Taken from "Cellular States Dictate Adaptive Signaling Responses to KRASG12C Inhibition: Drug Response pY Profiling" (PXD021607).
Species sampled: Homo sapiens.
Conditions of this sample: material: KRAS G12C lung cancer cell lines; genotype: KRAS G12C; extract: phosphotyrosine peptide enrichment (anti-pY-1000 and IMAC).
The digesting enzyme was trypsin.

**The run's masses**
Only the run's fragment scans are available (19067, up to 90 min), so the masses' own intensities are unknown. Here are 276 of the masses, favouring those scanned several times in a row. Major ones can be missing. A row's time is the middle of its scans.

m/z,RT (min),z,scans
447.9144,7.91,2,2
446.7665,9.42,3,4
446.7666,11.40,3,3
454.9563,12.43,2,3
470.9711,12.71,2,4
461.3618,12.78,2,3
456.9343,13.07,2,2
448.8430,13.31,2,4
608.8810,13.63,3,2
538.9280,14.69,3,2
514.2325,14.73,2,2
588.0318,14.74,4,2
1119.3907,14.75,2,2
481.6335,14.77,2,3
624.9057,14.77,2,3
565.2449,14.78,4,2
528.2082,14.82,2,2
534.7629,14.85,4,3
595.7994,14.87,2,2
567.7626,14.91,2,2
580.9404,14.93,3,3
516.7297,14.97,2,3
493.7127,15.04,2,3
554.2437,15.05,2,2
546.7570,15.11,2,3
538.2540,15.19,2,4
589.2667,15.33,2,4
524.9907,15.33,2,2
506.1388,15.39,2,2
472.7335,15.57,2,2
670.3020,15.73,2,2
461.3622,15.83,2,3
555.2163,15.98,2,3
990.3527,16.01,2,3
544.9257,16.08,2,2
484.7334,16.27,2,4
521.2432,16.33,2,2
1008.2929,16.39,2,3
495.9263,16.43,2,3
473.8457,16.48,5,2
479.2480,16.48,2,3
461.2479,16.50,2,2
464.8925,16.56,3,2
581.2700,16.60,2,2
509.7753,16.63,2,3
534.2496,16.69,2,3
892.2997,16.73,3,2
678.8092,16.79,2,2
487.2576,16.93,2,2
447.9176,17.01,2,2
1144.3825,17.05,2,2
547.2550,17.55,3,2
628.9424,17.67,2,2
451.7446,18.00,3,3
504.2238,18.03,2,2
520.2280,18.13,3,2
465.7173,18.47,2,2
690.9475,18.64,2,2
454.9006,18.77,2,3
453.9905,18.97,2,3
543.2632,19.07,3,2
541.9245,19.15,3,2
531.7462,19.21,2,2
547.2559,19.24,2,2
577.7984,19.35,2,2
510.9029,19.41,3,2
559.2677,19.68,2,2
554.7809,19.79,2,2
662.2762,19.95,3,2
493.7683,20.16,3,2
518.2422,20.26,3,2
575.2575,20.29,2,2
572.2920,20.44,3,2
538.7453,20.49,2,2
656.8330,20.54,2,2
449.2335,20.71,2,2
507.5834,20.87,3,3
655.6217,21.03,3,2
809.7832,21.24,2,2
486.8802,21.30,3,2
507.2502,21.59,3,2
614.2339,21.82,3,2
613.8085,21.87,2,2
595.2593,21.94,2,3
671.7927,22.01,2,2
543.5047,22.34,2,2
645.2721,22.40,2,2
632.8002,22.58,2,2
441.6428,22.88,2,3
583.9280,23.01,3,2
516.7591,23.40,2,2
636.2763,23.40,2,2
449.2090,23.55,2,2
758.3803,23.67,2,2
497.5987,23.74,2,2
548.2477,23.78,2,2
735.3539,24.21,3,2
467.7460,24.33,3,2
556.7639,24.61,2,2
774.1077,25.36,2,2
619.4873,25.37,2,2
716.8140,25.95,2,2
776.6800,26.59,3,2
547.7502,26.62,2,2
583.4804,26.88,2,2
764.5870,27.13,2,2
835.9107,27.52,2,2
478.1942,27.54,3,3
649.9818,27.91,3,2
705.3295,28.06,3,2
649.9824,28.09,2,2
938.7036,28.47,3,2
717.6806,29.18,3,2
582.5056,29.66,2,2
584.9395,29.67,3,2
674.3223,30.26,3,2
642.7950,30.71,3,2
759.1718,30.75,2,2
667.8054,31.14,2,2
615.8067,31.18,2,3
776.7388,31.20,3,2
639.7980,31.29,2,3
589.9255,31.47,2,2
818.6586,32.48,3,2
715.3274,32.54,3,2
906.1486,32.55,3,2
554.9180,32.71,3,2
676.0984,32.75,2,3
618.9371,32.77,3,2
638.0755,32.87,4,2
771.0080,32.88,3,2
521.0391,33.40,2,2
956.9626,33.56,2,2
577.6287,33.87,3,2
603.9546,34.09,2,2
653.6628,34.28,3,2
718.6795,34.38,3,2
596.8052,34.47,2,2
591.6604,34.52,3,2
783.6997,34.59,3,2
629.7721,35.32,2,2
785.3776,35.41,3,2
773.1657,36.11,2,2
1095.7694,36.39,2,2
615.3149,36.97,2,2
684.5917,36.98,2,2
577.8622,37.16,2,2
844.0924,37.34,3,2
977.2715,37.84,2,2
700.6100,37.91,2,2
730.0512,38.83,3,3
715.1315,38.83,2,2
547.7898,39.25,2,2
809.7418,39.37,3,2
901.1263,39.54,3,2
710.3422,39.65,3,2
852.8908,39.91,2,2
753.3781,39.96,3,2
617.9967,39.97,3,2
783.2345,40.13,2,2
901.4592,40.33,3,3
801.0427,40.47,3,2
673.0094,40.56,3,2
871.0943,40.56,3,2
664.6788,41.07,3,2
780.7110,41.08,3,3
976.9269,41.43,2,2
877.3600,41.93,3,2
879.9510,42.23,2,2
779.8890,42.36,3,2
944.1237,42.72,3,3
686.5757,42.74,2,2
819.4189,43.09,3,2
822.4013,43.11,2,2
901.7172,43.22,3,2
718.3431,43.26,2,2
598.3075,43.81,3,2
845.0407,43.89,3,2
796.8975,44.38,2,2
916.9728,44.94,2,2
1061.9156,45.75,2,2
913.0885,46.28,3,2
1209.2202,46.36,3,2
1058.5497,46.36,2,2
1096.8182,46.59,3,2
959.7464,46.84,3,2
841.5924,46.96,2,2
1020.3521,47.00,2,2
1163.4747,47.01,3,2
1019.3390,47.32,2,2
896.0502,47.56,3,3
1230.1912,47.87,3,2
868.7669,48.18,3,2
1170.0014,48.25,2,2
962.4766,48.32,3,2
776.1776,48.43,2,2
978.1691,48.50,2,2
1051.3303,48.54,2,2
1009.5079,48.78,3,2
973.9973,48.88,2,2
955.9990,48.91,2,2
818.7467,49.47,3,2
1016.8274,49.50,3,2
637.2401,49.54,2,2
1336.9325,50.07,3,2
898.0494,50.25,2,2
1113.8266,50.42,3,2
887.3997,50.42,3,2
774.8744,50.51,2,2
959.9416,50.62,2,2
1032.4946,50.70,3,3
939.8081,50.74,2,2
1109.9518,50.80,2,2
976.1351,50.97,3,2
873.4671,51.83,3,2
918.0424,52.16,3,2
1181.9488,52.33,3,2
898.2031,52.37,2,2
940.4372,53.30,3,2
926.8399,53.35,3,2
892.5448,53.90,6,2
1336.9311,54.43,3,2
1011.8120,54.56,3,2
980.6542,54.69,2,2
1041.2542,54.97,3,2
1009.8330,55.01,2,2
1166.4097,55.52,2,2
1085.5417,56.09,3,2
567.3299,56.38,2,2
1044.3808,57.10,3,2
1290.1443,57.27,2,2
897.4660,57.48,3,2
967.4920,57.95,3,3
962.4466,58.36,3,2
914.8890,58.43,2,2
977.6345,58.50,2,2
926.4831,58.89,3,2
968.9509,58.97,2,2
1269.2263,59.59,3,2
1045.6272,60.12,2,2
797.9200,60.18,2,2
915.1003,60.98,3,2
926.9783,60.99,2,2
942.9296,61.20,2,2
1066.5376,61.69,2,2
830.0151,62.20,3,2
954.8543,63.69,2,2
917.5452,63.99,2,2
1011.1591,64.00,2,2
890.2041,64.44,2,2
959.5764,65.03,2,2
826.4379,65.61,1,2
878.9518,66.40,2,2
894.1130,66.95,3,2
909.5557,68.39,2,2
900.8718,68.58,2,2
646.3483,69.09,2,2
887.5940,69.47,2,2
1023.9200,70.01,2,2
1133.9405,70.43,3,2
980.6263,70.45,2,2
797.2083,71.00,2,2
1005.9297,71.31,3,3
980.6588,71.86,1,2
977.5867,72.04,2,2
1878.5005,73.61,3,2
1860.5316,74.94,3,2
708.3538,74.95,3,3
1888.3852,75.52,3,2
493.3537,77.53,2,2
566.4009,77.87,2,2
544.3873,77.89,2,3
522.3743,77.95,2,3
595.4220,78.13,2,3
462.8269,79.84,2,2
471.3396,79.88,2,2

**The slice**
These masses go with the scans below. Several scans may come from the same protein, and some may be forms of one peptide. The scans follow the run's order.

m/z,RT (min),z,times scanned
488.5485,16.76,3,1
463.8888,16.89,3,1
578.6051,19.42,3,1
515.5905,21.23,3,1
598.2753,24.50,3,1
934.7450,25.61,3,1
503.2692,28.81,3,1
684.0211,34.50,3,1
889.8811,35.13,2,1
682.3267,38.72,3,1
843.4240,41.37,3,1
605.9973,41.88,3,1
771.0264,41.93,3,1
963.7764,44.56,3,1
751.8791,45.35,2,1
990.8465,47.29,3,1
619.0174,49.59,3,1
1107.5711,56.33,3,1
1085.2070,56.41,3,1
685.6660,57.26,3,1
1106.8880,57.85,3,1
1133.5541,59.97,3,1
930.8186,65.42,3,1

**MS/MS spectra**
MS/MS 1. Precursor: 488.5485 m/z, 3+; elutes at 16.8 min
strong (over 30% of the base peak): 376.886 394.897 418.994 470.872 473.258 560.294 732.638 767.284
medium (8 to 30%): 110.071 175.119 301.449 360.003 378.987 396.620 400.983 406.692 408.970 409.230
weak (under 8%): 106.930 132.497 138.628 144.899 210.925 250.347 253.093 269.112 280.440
Assigned peaks:
* 175.119 = y1
* 409.230 = y3
* 767.284 = y5
* 473.258 = b2
* 560.294 = b3
* 406.692 = b5^2
* 110.071 = H immonium
Sequence: (+229.16)-NESHDY(+79.97)PHR [near certain]
Source protein: Tyrosine-protein phosphatase non-receptor type 2 (PTPN2, P17706)

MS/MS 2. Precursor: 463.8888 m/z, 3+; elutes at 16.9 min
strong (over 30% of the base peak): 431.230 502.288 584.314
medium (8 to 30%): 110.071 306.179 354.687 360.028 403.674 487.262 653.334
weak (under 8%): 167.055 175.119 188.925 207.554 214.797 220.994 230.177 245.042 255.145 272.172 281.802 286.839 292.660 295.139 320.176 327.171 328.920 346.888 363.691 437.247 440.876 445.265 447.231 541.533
Assigned peaks:
* 175.119 = y1
* 272.172 = y2
* 487.262 = y4
* 584.314 = y5
* 292.660 = y5^2
* 445.265 = b2
* 502.288 = b3
* 320.176 = b4^2
* 403.674 = b5^2
* 255.145 = y2-NH3
* 653.334 = y6-H3PO4
* 327.171 = y6-H3PO4^2
* 354.687 = b5-H3PO4^2
* 431.230 = p-H3PO4^3
* 110.071 = H immonium
Sequence: (+229.16)-TNGHS(+79.97)PSQPR [near certain]
Source protein: PALM2-AKAP2 fusion protein (PALM2AKAP2, Q9Y2D5)

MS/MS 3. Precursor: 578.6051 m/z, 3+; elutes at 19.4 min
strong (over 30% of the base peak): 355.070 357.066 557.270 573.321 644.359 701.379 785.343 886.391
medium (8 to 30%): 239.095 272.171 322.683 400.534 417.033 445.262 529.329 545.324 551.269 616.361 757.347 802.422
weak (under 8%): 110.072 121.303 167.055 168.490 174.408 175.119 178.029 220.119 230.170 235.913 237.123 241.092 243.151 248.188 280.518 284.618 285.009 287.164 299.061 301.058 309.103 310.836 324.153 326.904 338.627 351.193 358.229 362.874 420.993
Assigned peaks:
* 175.119 = y1
* 272.171 = y2
* 243.151 = y4^2
* 785.343 = y6
* 886.391 = y7
* 358.229 = b2
* 445.262 = b3
* 573.321 = b4
* 644.359 = b5
* 701.379 = b6
* 545.324 = a4
* 616.361 = a5
* 557.270 = p-CH4SO^3
* 301.058 = internal-GY(+79.97)
* 230.170 = cleaved tag
Sequence: (+229.16)-GASQAGM(+15.99)TGY(+79.97)GRPR [very likely] or (+229.16)-GASQAGM(+15.99)T(+79.97)GYGRPR [long shot]
The site of the modification is ambiguous.
Source protein: Transgelin (TAGLN, Q01995)

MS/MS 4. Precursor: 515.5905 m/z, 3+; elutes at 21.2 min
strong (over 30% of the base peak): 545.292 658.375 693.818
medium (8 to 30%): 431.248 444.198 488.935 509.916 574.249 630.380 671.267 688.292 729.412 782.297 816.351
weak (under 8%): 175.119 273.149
Assigned peaks:
* 175.119 = y1
* 574.249 = y3
* 688.292 = y4
* 816.351 = y5
* 444.198 = y6^2
* 431.248 = b2
* 545.292 = b3
* 658.375 = b4
* 729.412 = b5
* 671.267 = y4-NH3
* 630.380 = a4
* 509.916 = p-NH3^3
Sequence: (+229.16)-NSNIAQNY(+79.97)RR [near certain]
Source protein: Protein MTSS 2 (MTSS2, Q765P7)

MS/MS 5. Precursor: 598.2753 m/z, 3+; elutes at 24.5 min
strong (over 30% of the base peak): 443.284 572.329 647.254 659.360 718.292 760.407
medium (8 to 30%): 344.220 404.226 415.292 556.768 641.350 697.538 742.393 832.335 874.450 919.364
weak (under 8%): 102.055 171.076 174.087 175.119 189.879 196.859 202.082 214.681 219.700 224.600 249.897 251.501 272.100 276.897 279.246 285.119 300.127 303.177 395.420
Assigned peaks:
* 175.119 = y1
* 303.177 = y2
* 404.226 = y3
* 647.254 = y4
* 718.292 = y5
* 832.335 = y6
* 919.364 = y7
* 443.284 = b2
* 572.329 = b3
* 659.360 = b4
* 760.407 = b5
* 874.450 = b6
* 641.350 = b4-H2O
* 742.393 = b5-H2O
* 415.292 = a2
* 174.087 = internal-NS-CO
* 202.082 = internal-NS
* 102.055 = E immonium
Sequence: (+229.16)-NVESTNSNAY(+79.97)TQR [near certain]
Source protein: Leucine zipper protein 1 (LUZP1, Q86V48)

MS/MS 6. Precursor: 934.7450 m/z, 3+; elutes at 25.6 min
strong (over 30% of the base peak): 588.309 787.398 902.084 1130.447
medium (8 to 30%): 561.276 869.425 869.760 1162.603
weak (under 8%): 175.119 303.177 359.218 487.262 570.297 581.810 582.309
Assigned peaks:
* 175.119 = y1
* 303.177 = y2
* 487.262 = y4
* 588.309 = y5
* 1130.447 = y9
* 359.218 = b1
* 561.276 = b3
* 1162.603 = b6
* 581.810 = b6^2
* 570.297 = y5-H2O
* 787.398 = b10-H3PO4^2
* 582.309 = b6^2 isotope
Sequence: (+229.16)-ESDK(+229.16)EDGRES(+79.97)PSY(+79.97)DTPSQR isolated at M+1 [very likely]
Source protein: Sodium bicarbonate cotransporter 3 (SLC4A7, Q9Y6M7)

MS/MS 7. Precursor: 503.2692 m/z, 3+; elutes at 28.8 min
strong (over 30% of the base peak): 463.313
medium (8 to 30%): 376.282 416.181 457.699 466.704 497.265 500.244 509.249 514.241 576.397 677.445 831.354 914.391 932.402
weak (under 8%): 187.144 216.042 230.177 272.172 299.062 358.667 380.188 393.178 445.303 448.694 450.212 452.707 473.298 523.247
Assigned peaks:
* 376.282 = y1
* 463.313 = y2
* 576.397 = y3
* 677.445 = y4
* 358.667 = b8^2
* 831.354 = b9
* 416.181 = b9^2
* 932.402 = b10
* 466.704 = b10^2
* 523.247 = b11^2
* 445.303 = y2-H2O
* 914.391 = b10-H2O
* 457.699 = b10-H2O^2
* 514.241 = b11-H2O^2
* 497.265 = p-H2O^3
Sequence: (+42.01)-MTRGGGGGDTISK(+229.16) [toss-up]
Source protein: Isoform 5 of T-complex protein 11 homolog (TCP11, Q8WWU5-5), if the peptide is right

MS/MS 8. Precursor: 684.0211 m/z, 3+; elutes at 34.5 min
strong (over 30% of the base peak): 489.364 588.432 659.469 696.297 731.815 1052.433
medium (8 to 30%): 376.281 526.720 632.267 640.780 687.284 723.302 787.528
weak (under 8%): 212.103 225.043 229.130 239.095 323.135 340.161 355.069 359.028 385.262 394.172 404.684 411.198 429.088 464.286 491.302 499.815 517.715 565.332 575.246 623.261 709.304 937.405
Assigned peaks:
* 376.281 = y1
* 489.364 = y2
* 588.432 = y3
* 659.469 = y4
* 787.528 = y5
* 499.815 = y7^2
* 464.286 = b2
* 565.332 = b3
* 404.684 = b4^2
* 937.405 = b5
* 1052.433 = b6
* 526.720 = b6^2
* 575.246 = b7^2
* 632.267 = b8^2
* 696.297 = b9^2
* 731.815 = b10^2
* 491.302 = y7-NH3^2
* 517.715 = b6-H2O^2
* 623.261 = b8-H2O^2
* 723.302 = b10-NH3^2
* 212.103 = internal-PN
* 340.161 = internal-PNQ
* 411.198 = internal-PNQA
Sequence: (+229.16)-PHTY(+79.97)EDPNQAVLK(+229.16) [near certain]
Source protein: Ephrin type-A receptor 2 (EPHA2, P29317)

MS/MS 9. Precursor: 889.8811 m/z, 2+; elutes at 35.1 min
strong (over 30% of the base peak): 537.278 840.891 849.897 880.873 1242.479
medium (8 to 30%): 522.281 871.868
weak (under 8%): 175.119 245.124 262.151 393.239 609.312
Assigned peaks:
* 175.119 = y1
* 262.151 = y2
* 537.278 = y4
* 393.239 = b1
* 522.281 = b2
* 609.312 = b3
* 1242.479 = b8
* 245.124 = y2-NH3
* 840.891 = p-H3PO4^2
* 880.873 = p-H2O^2
Sequence: (+229.16)-YESSSY(+79.97)TDQFSR [likely] or (+229.16)-YESS(+79.97)SYTDQFSR [long shot] or (+229.16)-YESSS(+79.97)YTDQFSR [long shot]
The site of the modification is ambiguous.
Source protein: Tight junction protein 1 (TJP1, Q07157)

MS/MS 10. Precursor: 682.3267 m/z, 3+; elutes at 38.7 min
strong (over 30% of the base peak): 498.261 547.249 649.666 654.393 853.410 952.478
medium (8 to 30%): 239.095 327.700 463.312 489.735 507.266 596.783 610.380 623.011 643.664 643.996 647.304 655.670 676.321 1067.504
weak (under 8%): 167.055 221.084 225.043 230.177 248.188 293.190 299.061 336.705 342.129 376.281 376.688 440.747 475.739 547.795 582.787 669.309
Assigned peaks:
* 376.281 = y1
* 463.312 = y2
* 610.380 = y3
* 853.410 = y4
* 952.478 = y5
* 1067.504 = y6
* 647.304 = y8^2
* 293.190 = b3^2
* 376.688 = b4^2
* 489.735 = b6^2
* 547.249 = b7^2
* 596.783 = b8^2
* 654.393 = b4-H3PO4
* 327.700 = b4-H3PO4^2
* 440.747 = b6-H3PO4^2
* 498.261 = b7-H3PO4^2
* 547.795 = b8-H3PO4^2
* 669.309 = b9-H3PO4^2
* 649.666 = p-H3PO4^3
* 676.321 = p-H2O^3
* 342.129 = internal-PED
Sequence: (+229.16)-ARQS(+79.97)PEDVY(+79.97)FSK(+229.16) [near certain]
Source protein: Ephrin type-A receptor 2 (EPHA2, P29317)

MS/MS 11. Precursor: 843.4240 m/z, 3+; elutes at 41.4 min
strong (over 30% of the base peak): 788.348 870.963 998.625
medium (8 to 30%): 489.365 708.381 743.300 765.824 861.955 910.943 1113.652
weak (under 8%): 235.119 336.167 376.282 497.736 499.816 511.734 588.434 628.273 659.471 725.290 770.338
Against scan 8, the neutral mass is about 478.21 Da heavier. The peaks in common include that scan's y1, y2, y3, y4 and y7^2. Moved by the same mass, divided by the ion's charge: that scan's b6^2 to 765.824 (b10^2 here).
Assigned peaks:
* 376.282 = y1
* 489.365 = y2
* 588.434 = y3
* 659.471 = y4
* 998.625 = y7
* 499.816 = y7^2
* 1113.652 = y8
* 870.963 = y13^2
* 788.348 = b4
* 511.734 = b6^2
* 765.824 = b10^2
* 861.955 = y13-H2O^2
* 770.338 = b4-H2O
* 235.119 = internal-PH
* 336.167 = internal-PHT
* 628.273 = internal-PHTYE
* 743.300 = internal-PHTYED
Sequence: (+229.16)-TY(+79.97)VDPHTYEDPNQAVLK(+229.16) [near certain]
Source protein: Ephrin type-A receptor 2 (EPHA2, P29317)

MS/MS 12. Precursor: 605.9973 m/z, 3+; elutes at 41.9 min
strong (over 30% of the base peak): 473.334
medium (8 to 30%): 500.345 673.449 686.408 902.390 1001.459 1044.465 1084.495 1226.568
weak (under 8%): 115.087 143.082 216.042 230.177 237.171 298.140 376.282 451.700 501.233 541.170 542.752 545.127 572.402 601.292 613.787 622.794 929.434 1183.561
Assigned peaks: none made
Sequence: not identified

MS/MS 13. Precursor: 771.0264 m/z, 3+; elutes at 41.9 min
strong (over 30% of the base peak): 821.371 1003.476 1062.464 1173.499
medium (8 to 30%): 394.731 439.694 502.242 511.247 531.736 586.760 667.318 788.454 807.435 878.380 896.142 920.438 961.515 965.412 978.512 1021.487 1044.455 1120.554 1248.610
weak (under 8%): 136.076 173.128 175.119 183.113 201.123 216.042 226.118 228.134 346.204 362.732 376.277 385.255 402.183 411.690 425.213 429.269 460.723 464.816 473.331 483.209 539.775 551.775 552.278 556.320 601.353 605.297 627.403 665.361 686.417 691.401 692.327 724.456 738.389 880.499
Assigned peaks:
* 175.119 = y1
* 425.213 = y3
* 878.380 = y6
* 439.694 = y6^2
* 965.412 = y7
* 483.209 = y7^2
* 1062.464 = y8
* 531.736 = y8^2
* 605.297 = b3
* 692.327 = b4
* 821.371 = b5
* 920.438 = b6
* 1021.487 = b7
* 1120.554 = b8
* 1248.610 = b9
* 1044.455 = y8-H2O
* 1173.499 = y9-NH3
* 586.760 = y9-H2O^2
* 1003.476 = b7-H2O
* 173.128 = internal-VT-CO
* 183.113 = internal-VT-H2O
* 201.123 = internal-VT
* 226.118 = internal-QP
* 228.134 = internal-VQ
* 136.076 = Y immonium
* 216.042 = Y(ph) immonium
Sequence: (+229.16)-C(+57.02)TNSEVTVQPSPY(+79.97)LSYR isolated at M+1 [very likely] or (+229.16)-C(+57.02)TNSEVTVQPSPYLSY(+79.97)R isolated at M+1 [long shot]
The site of the modification is ambiguous.
Source protein: Translation initiation factor eIF2 assembly protein (CDC123, O75794)

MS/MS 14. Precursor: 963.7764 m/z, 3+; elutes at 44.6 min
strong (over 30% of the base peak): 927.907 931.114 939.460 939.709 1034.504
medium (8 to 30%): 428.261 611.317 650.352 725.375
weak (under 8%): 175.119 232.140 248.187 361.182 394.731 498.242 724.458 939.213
Assigned peaks:
* 175.119 = y1
* 232.140 = y2
* 361.182 = y3
* 498.242 = y4
* 1034.504 = y8
* 611.317 = b8^2
* 927.907 = b13^2
Sequence: (+229.16)-NIAMYRNEGFY(+79.97)ADPYLYHEGR isolated at M+1 [likely] or (+229.16)-NIAMY(+79.97)RNEGFYADPYLYHEGR isolated at M+1 [long shot]
The site of the modification is ambiguous.
Source protein: Sickle tail protein homolog (KIAA1217, Q5T5P2)

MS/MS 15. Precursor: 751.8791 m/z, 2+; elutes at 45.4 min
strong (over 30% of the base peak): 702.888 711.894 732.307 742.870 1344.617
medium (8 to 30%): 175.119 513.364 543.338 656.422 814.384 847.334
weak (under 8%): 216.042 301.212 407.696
Assigned peaks:
* 175.119 = y1
* 732.307 = y5
* 847.334 = y6
* 301.212 = b1
* 543.338 = b3
* 656.422 = b4
* 702.888 = p-H3PO4^2
* 742.870 = p-H2O^2
* 216.042 = Y(ph) immonium
Sequence: (+229.16)-ALELDSNLY(+79.97)R [near certain]
Source protein: Myosin-9 (MYH9, P35579)

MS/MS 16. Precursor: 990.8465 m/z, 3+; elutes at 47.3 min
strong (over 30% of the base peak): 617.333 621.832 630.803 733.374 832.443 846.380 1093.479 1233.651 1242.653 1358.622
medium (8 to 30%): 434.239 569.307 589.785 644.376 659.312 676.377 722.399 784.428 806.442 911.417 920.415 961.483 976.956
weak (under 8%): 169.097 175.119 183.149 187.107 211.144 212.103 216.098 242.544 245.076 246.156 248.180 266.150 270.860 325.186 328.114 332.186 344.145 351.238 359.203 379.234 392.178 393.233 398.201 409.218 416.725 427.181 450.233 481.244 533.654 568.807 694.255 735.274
Assigned peaks:
* 175.119 = y1
* 359.203 = y3
* 784.428 = y7
* 568.807 = y11^2
* 1233.651 = y12
* 617.333 = y12^2
* 722.399 = y14^2
* 806.442 = y16^2
* 1093.479 = b7
* 1358.622 = b10
* 169.097 = internal-PA
* 183.149 = internal-PL-CO
* 211.144 = internal-PL
* 266.150 = internal-PPA
* 379.234 = internal-PAPL
* 434.239 = internal-PPAPA
* 450.233 = internal-PPPSA
* 735.274 = internal-PPPAY(+79.97)E
* 569.307 = y11^2 isotope
Sequence: (+229.16)-EPPPAY(+79.97)EPPAPAPLPPPSAPSLQPSR isolated at M+1 [very likely]
Source protein: Secretory carrier-associated membrane protein 3 (SCAMP3, O14828)

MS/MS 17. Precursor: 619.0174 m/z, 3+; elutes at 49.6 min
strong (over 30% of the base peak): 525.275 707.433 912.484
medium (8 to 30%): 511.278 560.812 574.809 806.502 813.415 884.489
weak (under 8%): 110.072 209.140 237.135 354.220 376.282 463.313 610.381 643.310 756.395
Assigned peaks:
* 376.282 = y1
* 463.313 = y2
* 610.381 = y3
* 707.433 = y4
* 354.220 = y4^2
* 806.502 = y5
* 643.310 = b3
* 756.395 = b4
* 813.415 = b5
* 912.484 = b6
* 525.275 = b7^2
* 574.809 = b8^2
* 884.489 = a6
* 209.140 = internal-VH-CO
* 237.135 = internal-VH
* 110.072 = H immonium
Sequence: (+229.16)-AVY(+79.97)IGVHVPFSK(+229.16) [near certain]
Source protein: Sodium bicarbonate cotransporter 3 (SLC4A7, Q9Y6M7)

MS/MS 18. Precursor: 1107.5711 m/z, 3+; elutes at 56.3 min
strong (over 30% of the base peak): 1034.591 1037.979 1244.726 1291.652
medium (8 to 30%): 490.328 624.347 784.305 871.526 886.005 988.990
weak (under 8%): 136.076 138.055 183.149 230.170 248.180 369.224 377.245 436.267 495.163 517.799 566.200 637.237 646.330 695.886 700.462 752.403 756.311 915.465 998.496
Assigned peaks:
* 369.224 = y3
* 624.347 = y6
* 752.403 = y7
* 915.465 = y8
* 1291.652 = y12
* 646.330 = y12^2
* 1037.979 = y19^2
* 377.245 = b1
* 490.328 = b2
* 700.462 = b4
* 871.526 = b6
* 1034.591 = b7
* 1244.726 = b9
* 495.163 = internal-PPGY(+79.97)
* 566.200 = internal-PPGY(+79.97)A
* 637.237 = internal-PPGY(+79.97)AA
* 136.076 = Y immonium
* 230.170 = cleaved tag
Sequence: (+229.16)-FIPINGYPIPPGY(+79.97)AAFPAAHYQPTGPPR isolated at M+2 [very likely]
Source protein: Inactive tyrosine-protein kinase transmembrane receptor ROR1 (ROR1, Q01973)

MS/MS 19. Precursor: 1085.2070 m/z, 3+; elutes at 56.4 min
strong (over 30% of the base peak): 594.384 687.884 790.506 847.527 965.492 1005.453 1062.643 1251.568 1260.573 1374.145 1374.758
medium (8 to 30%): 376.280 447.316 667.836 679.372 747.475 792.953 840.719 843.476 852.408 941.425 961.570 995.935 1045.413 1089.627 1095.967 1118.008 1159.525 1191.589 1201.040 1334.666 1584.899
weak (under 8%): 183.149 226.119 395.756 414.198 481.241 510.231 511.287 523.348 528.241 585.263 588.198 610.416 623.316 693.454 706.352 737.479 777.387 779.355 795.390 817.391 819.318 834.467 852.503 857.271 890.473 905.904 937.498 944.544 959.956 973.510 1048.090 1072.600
Assigned peaks:
* 376.280 = y1
* 523.348 = y2
* 737.479 = y4
* 852.503 = y5
* 1062.643 = y7
* 959.956 = y14^2
* 610.416 = b4
* 747.475 = b5
* 1334.666 = b10
* 667.836 = b10^2
* 817.391 = b13^2
* 995.935 = b15^2
* 1095.967 = b17^2
* 1201.040 = b19^2
Sequence: (+229.16)-VPLAHPEDMDPSDNY(+79.97)AEPIDTIFK(+229.16) isolated at M+1 [likely]
Source protein: Rho GTPase-activating protein 5 (ARHGAP5, Q13017), if the peptide is right

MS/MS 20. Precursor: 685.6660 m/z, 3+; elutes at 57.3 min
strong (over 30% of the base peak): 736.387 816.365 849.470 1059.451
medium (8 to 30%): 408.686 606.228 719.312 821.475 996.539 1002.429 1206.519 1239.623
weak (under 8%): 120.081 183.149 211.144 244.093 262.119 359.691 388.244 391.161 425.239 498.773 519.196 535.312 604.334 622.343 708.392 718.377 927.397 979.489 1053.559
Assigned peaks:
* 519.196 = y3
* 606.228 = y4
* 719.312 = y5
* 816.365 = y6
* 408.686 = y6^2
* 1002.429 = y8
* 1059.451 = y9
* 1206.519 = y10
* 388.244 = b2
* 535.312 = b3
* 622.343 = b4
* 736.387 = b5
* 849.470 = b6
* 996.539 = b7
* 1053.559 = b8
* 1239.623 = b10
* 927.397 = y7-H2O
* 604.334 = b4-H2O
* 718.377 = b5-H2O
* 708.392 = a5
* 821.475 = a6
* 183.149 = internal-PL-CO
* 211.144 = internal-PL
* 244.093 = internal-GGE
* 262.119 = internal-FGG
* 391.161 = internal-FGGE
* 120.081 = F immonium
Sequence: (+229.16)-SAFSNLFGGEPLSY(+79.97)TR [near certain]
Source protein: Transferrin receptor protein 1 (TFRC, P02786)

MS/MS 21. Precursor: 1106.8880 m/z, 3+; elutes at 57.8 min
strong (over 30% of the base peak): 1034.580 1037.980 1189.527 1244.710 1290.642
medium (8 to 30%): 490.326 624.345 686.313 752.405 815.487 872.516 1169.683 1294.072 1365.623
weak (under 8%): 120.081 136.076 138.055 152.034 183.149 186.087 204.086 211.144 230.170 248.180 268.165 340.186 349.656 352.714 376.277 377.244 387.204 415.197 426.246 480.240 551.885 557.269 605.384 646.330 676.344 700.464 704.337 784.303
Assigned peaks:
* 426.246 = y4
* 624.345 = y6
* 752.405 = y7
* 686.313 = y12^2
* 1037.980 = y19^2
* 377.244 = b1
* 490.326 = b2
* 700.464 = b4
* 1034.580 = b7
* 1244.710 = b9
* 183.149 = internal-IP-CO
* 211.144 = internal-IP
* 387.204 = internal-AAFP
* 415.197 = internal-PPGY
* 557.269 = internal-PPGYAA
* 120.081 = F immonium
* 136.076 = Y immonium
* 230.170 = cleaved tag
Sequence: (+229.16)-FIPINGYPIPPGYAAFPAAHY(+79.97)QPTGPPR [toss-up] or (+229.16)-FIPINGYPIPPGY(+79.97)AAFPAAHYQPTGPPR [long shot]
The site of the modification is ambiguous.
Source protein: Inactive tyrosine-protein kinase transmembrane receptor ROR1 (ROR1, Q01973)

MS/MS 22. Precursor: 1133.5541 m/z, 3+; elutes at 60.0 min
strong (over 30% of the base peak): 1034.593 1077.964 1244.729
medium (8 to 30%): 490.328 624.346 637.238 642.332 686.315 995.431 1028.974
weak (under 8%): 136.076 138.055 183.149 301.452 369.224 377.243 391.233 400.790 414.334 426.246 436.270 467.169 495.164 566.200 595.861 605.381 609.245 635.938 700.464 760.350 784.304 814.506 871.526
Assigned peaks:
* 369.224 = y3
* 426.246 = y4
* 624.346 = y6
* 995.431 = y8
* 686.315 = y12^2
* 1077.964 = y19^2
* 377.243 = b1
* 490.328 = b2
* 700.464 = b4
* 814.506 = b5
* 871.526 = b6
* 1034.593 = b7
* 1244.729 = b9
* 495.164 = internal-PPGY(+79.97)
* 566.200 = internal-PPGY(+79.97)A
* 637.238 = internal-PPGY(+79.97)AA
* 136.076 = Y immonium
Sequence: (+229.16)-FIPINGYPIPPGY(+79.97)AAFPAAHY(+79.97)QPTGPPR [very likely]
Source protein: Inactive tyrosine-protein kinase transmembrane receptor ROR1 (ROR1, Q01973)

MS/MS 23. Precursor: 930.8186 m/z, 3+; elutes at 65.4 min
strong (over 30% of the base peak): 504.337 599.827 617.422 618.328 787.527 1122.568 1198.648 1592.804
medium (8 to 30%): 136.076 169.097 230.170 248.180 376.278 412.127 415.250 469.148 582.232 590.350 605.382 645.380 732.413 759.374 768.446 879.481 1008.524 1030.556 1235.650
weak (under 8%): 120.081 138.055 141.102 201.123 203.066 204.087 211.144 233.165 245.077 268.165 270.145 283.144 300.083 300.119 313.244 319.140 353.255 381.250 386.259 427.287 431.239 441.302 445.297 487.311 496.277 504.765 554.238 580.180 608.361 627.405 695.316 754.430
Assigned peaks:
* 376.278 = y1
* 504.337 = y2
* 617.422 = y3
* 787.527 = y5
* 1030.556 = y6
* 1198.648 = y8
* 599.827 = y8^2
* 645.380 = b4
* 732.413 = b5
* 879.481 = b6
* 1008.524 = b7
* 1122.568 = b8
* 1235.650 = b9
* 1592.804 = b12
* 487.311 = y2-NH3
* 141.102 = internal-PA-CO
* 169.097 = internal-PA
* 201.123 = internal-LS
* 245.077 = internal-DE
* 412.127 = internal-PAY(+79.97)
* 469.148 = internal-PAY(+79.97)G
* 582.232 = internal-PAY(+79.97)GL
* 695.316 = internal-PAY(+79.97)GLI
* 120.081 = F immonium
* 136.076 = Y immonium
* 230.170 = cleaved tag
Sequence: (+229.16)-SLSQSFENLLDEPAY(+79.97)GLIQK(+229.16) [near certain]
Source protein: Isoform 2 of TBC1 domain family member 15 (TBC1D15, Q8TC07-2) (or a close relative)

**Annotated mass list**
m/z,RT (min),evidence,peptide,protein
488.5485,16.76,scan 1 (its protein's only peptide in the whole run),(+229.16)-NESHDY(+79.97)PHR,PTPN2 (rests on one peptide)
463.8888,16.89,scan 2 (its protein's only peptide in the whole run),(+229.16)-TNGHS(+79.97)PSQPR,PALM2AKAP2 (rests on one peptide)
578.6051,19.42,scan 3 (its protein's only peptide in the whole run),(+229.16)-GASQAGM(+15.99)TGY(+79.97)GRPR (site uncertain),TAGLN (rests on one peptide)
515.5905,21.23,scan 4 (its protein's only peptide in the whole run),(+229.16)-NSNIAQNY(+79.97)RR,MTSS2 (rests on one peptide)
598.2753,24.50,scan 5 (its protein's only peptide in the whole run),(+229.16)-NVESTNSNAY(+79.97)TQR,LUZP1 (rests on one peptide)
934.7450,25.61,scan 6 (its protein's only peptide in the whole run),(+229.16)-ESDK(+229.16)EDGRES(+79.97)PSY(+79.97)DTPSQR isolated at M+1,SLC4A7 (rests on one peptide)
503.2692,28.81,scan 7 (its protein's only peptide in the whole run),(+42.01)-MTRGGGGGDTISK(+229.16) (uncertain),"TCP11, if the peptide is right (rests on one peptide)"
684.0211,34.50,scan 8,(+229.16)-PHTY(+79.97)EDPNQAVLK(+229.16),EPHA2
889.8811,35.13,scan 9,(+229.16)-YESSSY(+79.97)TDQFSR (site uncertain),TJP1
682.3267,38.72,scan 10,(+229.16)-ARQS(+79.97)PEDVY(+79.97)FSK(+229.16),EPHA2
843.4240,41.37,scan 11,(+229.16)-TY(+79.97)VDPHTYEDPNQAVLK(+229.16),EPHA2
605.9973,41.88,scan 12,unlabelled,-
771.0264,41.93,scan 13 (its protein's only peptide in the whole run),(+229.16)-C(+57.02)TNSEVTVQPSPY(+79.97)LSYR isolated at M+1 (site uncertain),CDC123 (rests on one peptide)
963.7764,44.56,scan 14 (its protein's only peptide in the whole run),(+229.16)-NIAMYRNEGFY(+79.97)ADPYLYHEGR isolated at M+1 (site uncertain),KIAA1217 (rests on one peptide)
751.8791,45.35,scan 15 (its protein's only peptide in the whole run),(+229.16)-ALELDSNLY(+79.97)R,MYH9 (rests on one peptide)
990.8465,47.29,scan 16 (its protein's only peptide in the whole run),(+229.16)-EPPPAY(+79.97)EPPAPAPLPPPSAPSLQPSR isolated at M+1,SCAMP3 (rests on one peptide)
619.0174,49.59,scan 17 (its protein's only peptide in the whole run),(+229.16)-AVY(+79.97)IGVHVPFSK(+229.16),SLC4A7 (rests on one peptide)
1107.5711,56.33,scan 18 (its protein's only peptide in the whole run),(+229.16)-FIPINGYPIPPGY(+79.97)AAFPAAHYQPTGPPR isolated at M+2,ROR1 (rests on one peptide)
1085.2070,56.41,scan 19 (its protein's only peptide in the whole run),(+229.16)-VPLAHPEDMDPSDNY(+79.97)AEPIDTIFK(+229.16) isolated at M+1 (uncertain),"ARHGAP5, if the peptide is right (rests on one peptide)"
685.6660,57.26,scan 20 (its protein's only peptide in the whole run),(+229.16)-SAFSNLFGGEPLSY(+79.97)TR,TFRC (rests on one peptide)
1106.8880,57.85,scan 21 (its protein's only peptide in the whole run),(+229.16)-FIPINGYPIPPGYAAFPAAHY(+79.97)QPTGPPR (site uncertain),ROR1 (rests on one peptide)
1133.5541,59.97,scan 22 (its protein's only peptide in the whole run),(+229.16)-FIPINGYPIPPGY(+79.97)AAFPAAHY(+79.97)QPTGPPR,ROR1 (rests on one peptide)
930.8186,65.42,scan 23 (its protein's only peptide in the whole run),(+229.16)-SLSQSFENLLDEPAY(+79.97)GLIQK(+229.16),TBC1D15 (or a close relative) (rests on one peptide)

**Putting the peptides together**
- Scans 6 and 17: 2 peptides of Sodium bicarbonate cotransporter 3 (SLC4A7, Q9Y6M7). These scans cover residues 42-53 and 75-93 of its 1214 residues.
- Scans 8, 10 and 11: 3 peptides of Ephrin type-A receptor 2 (EPHA2, P29317). These scans cover residues 567-578 and 587-603 of its 976 residues.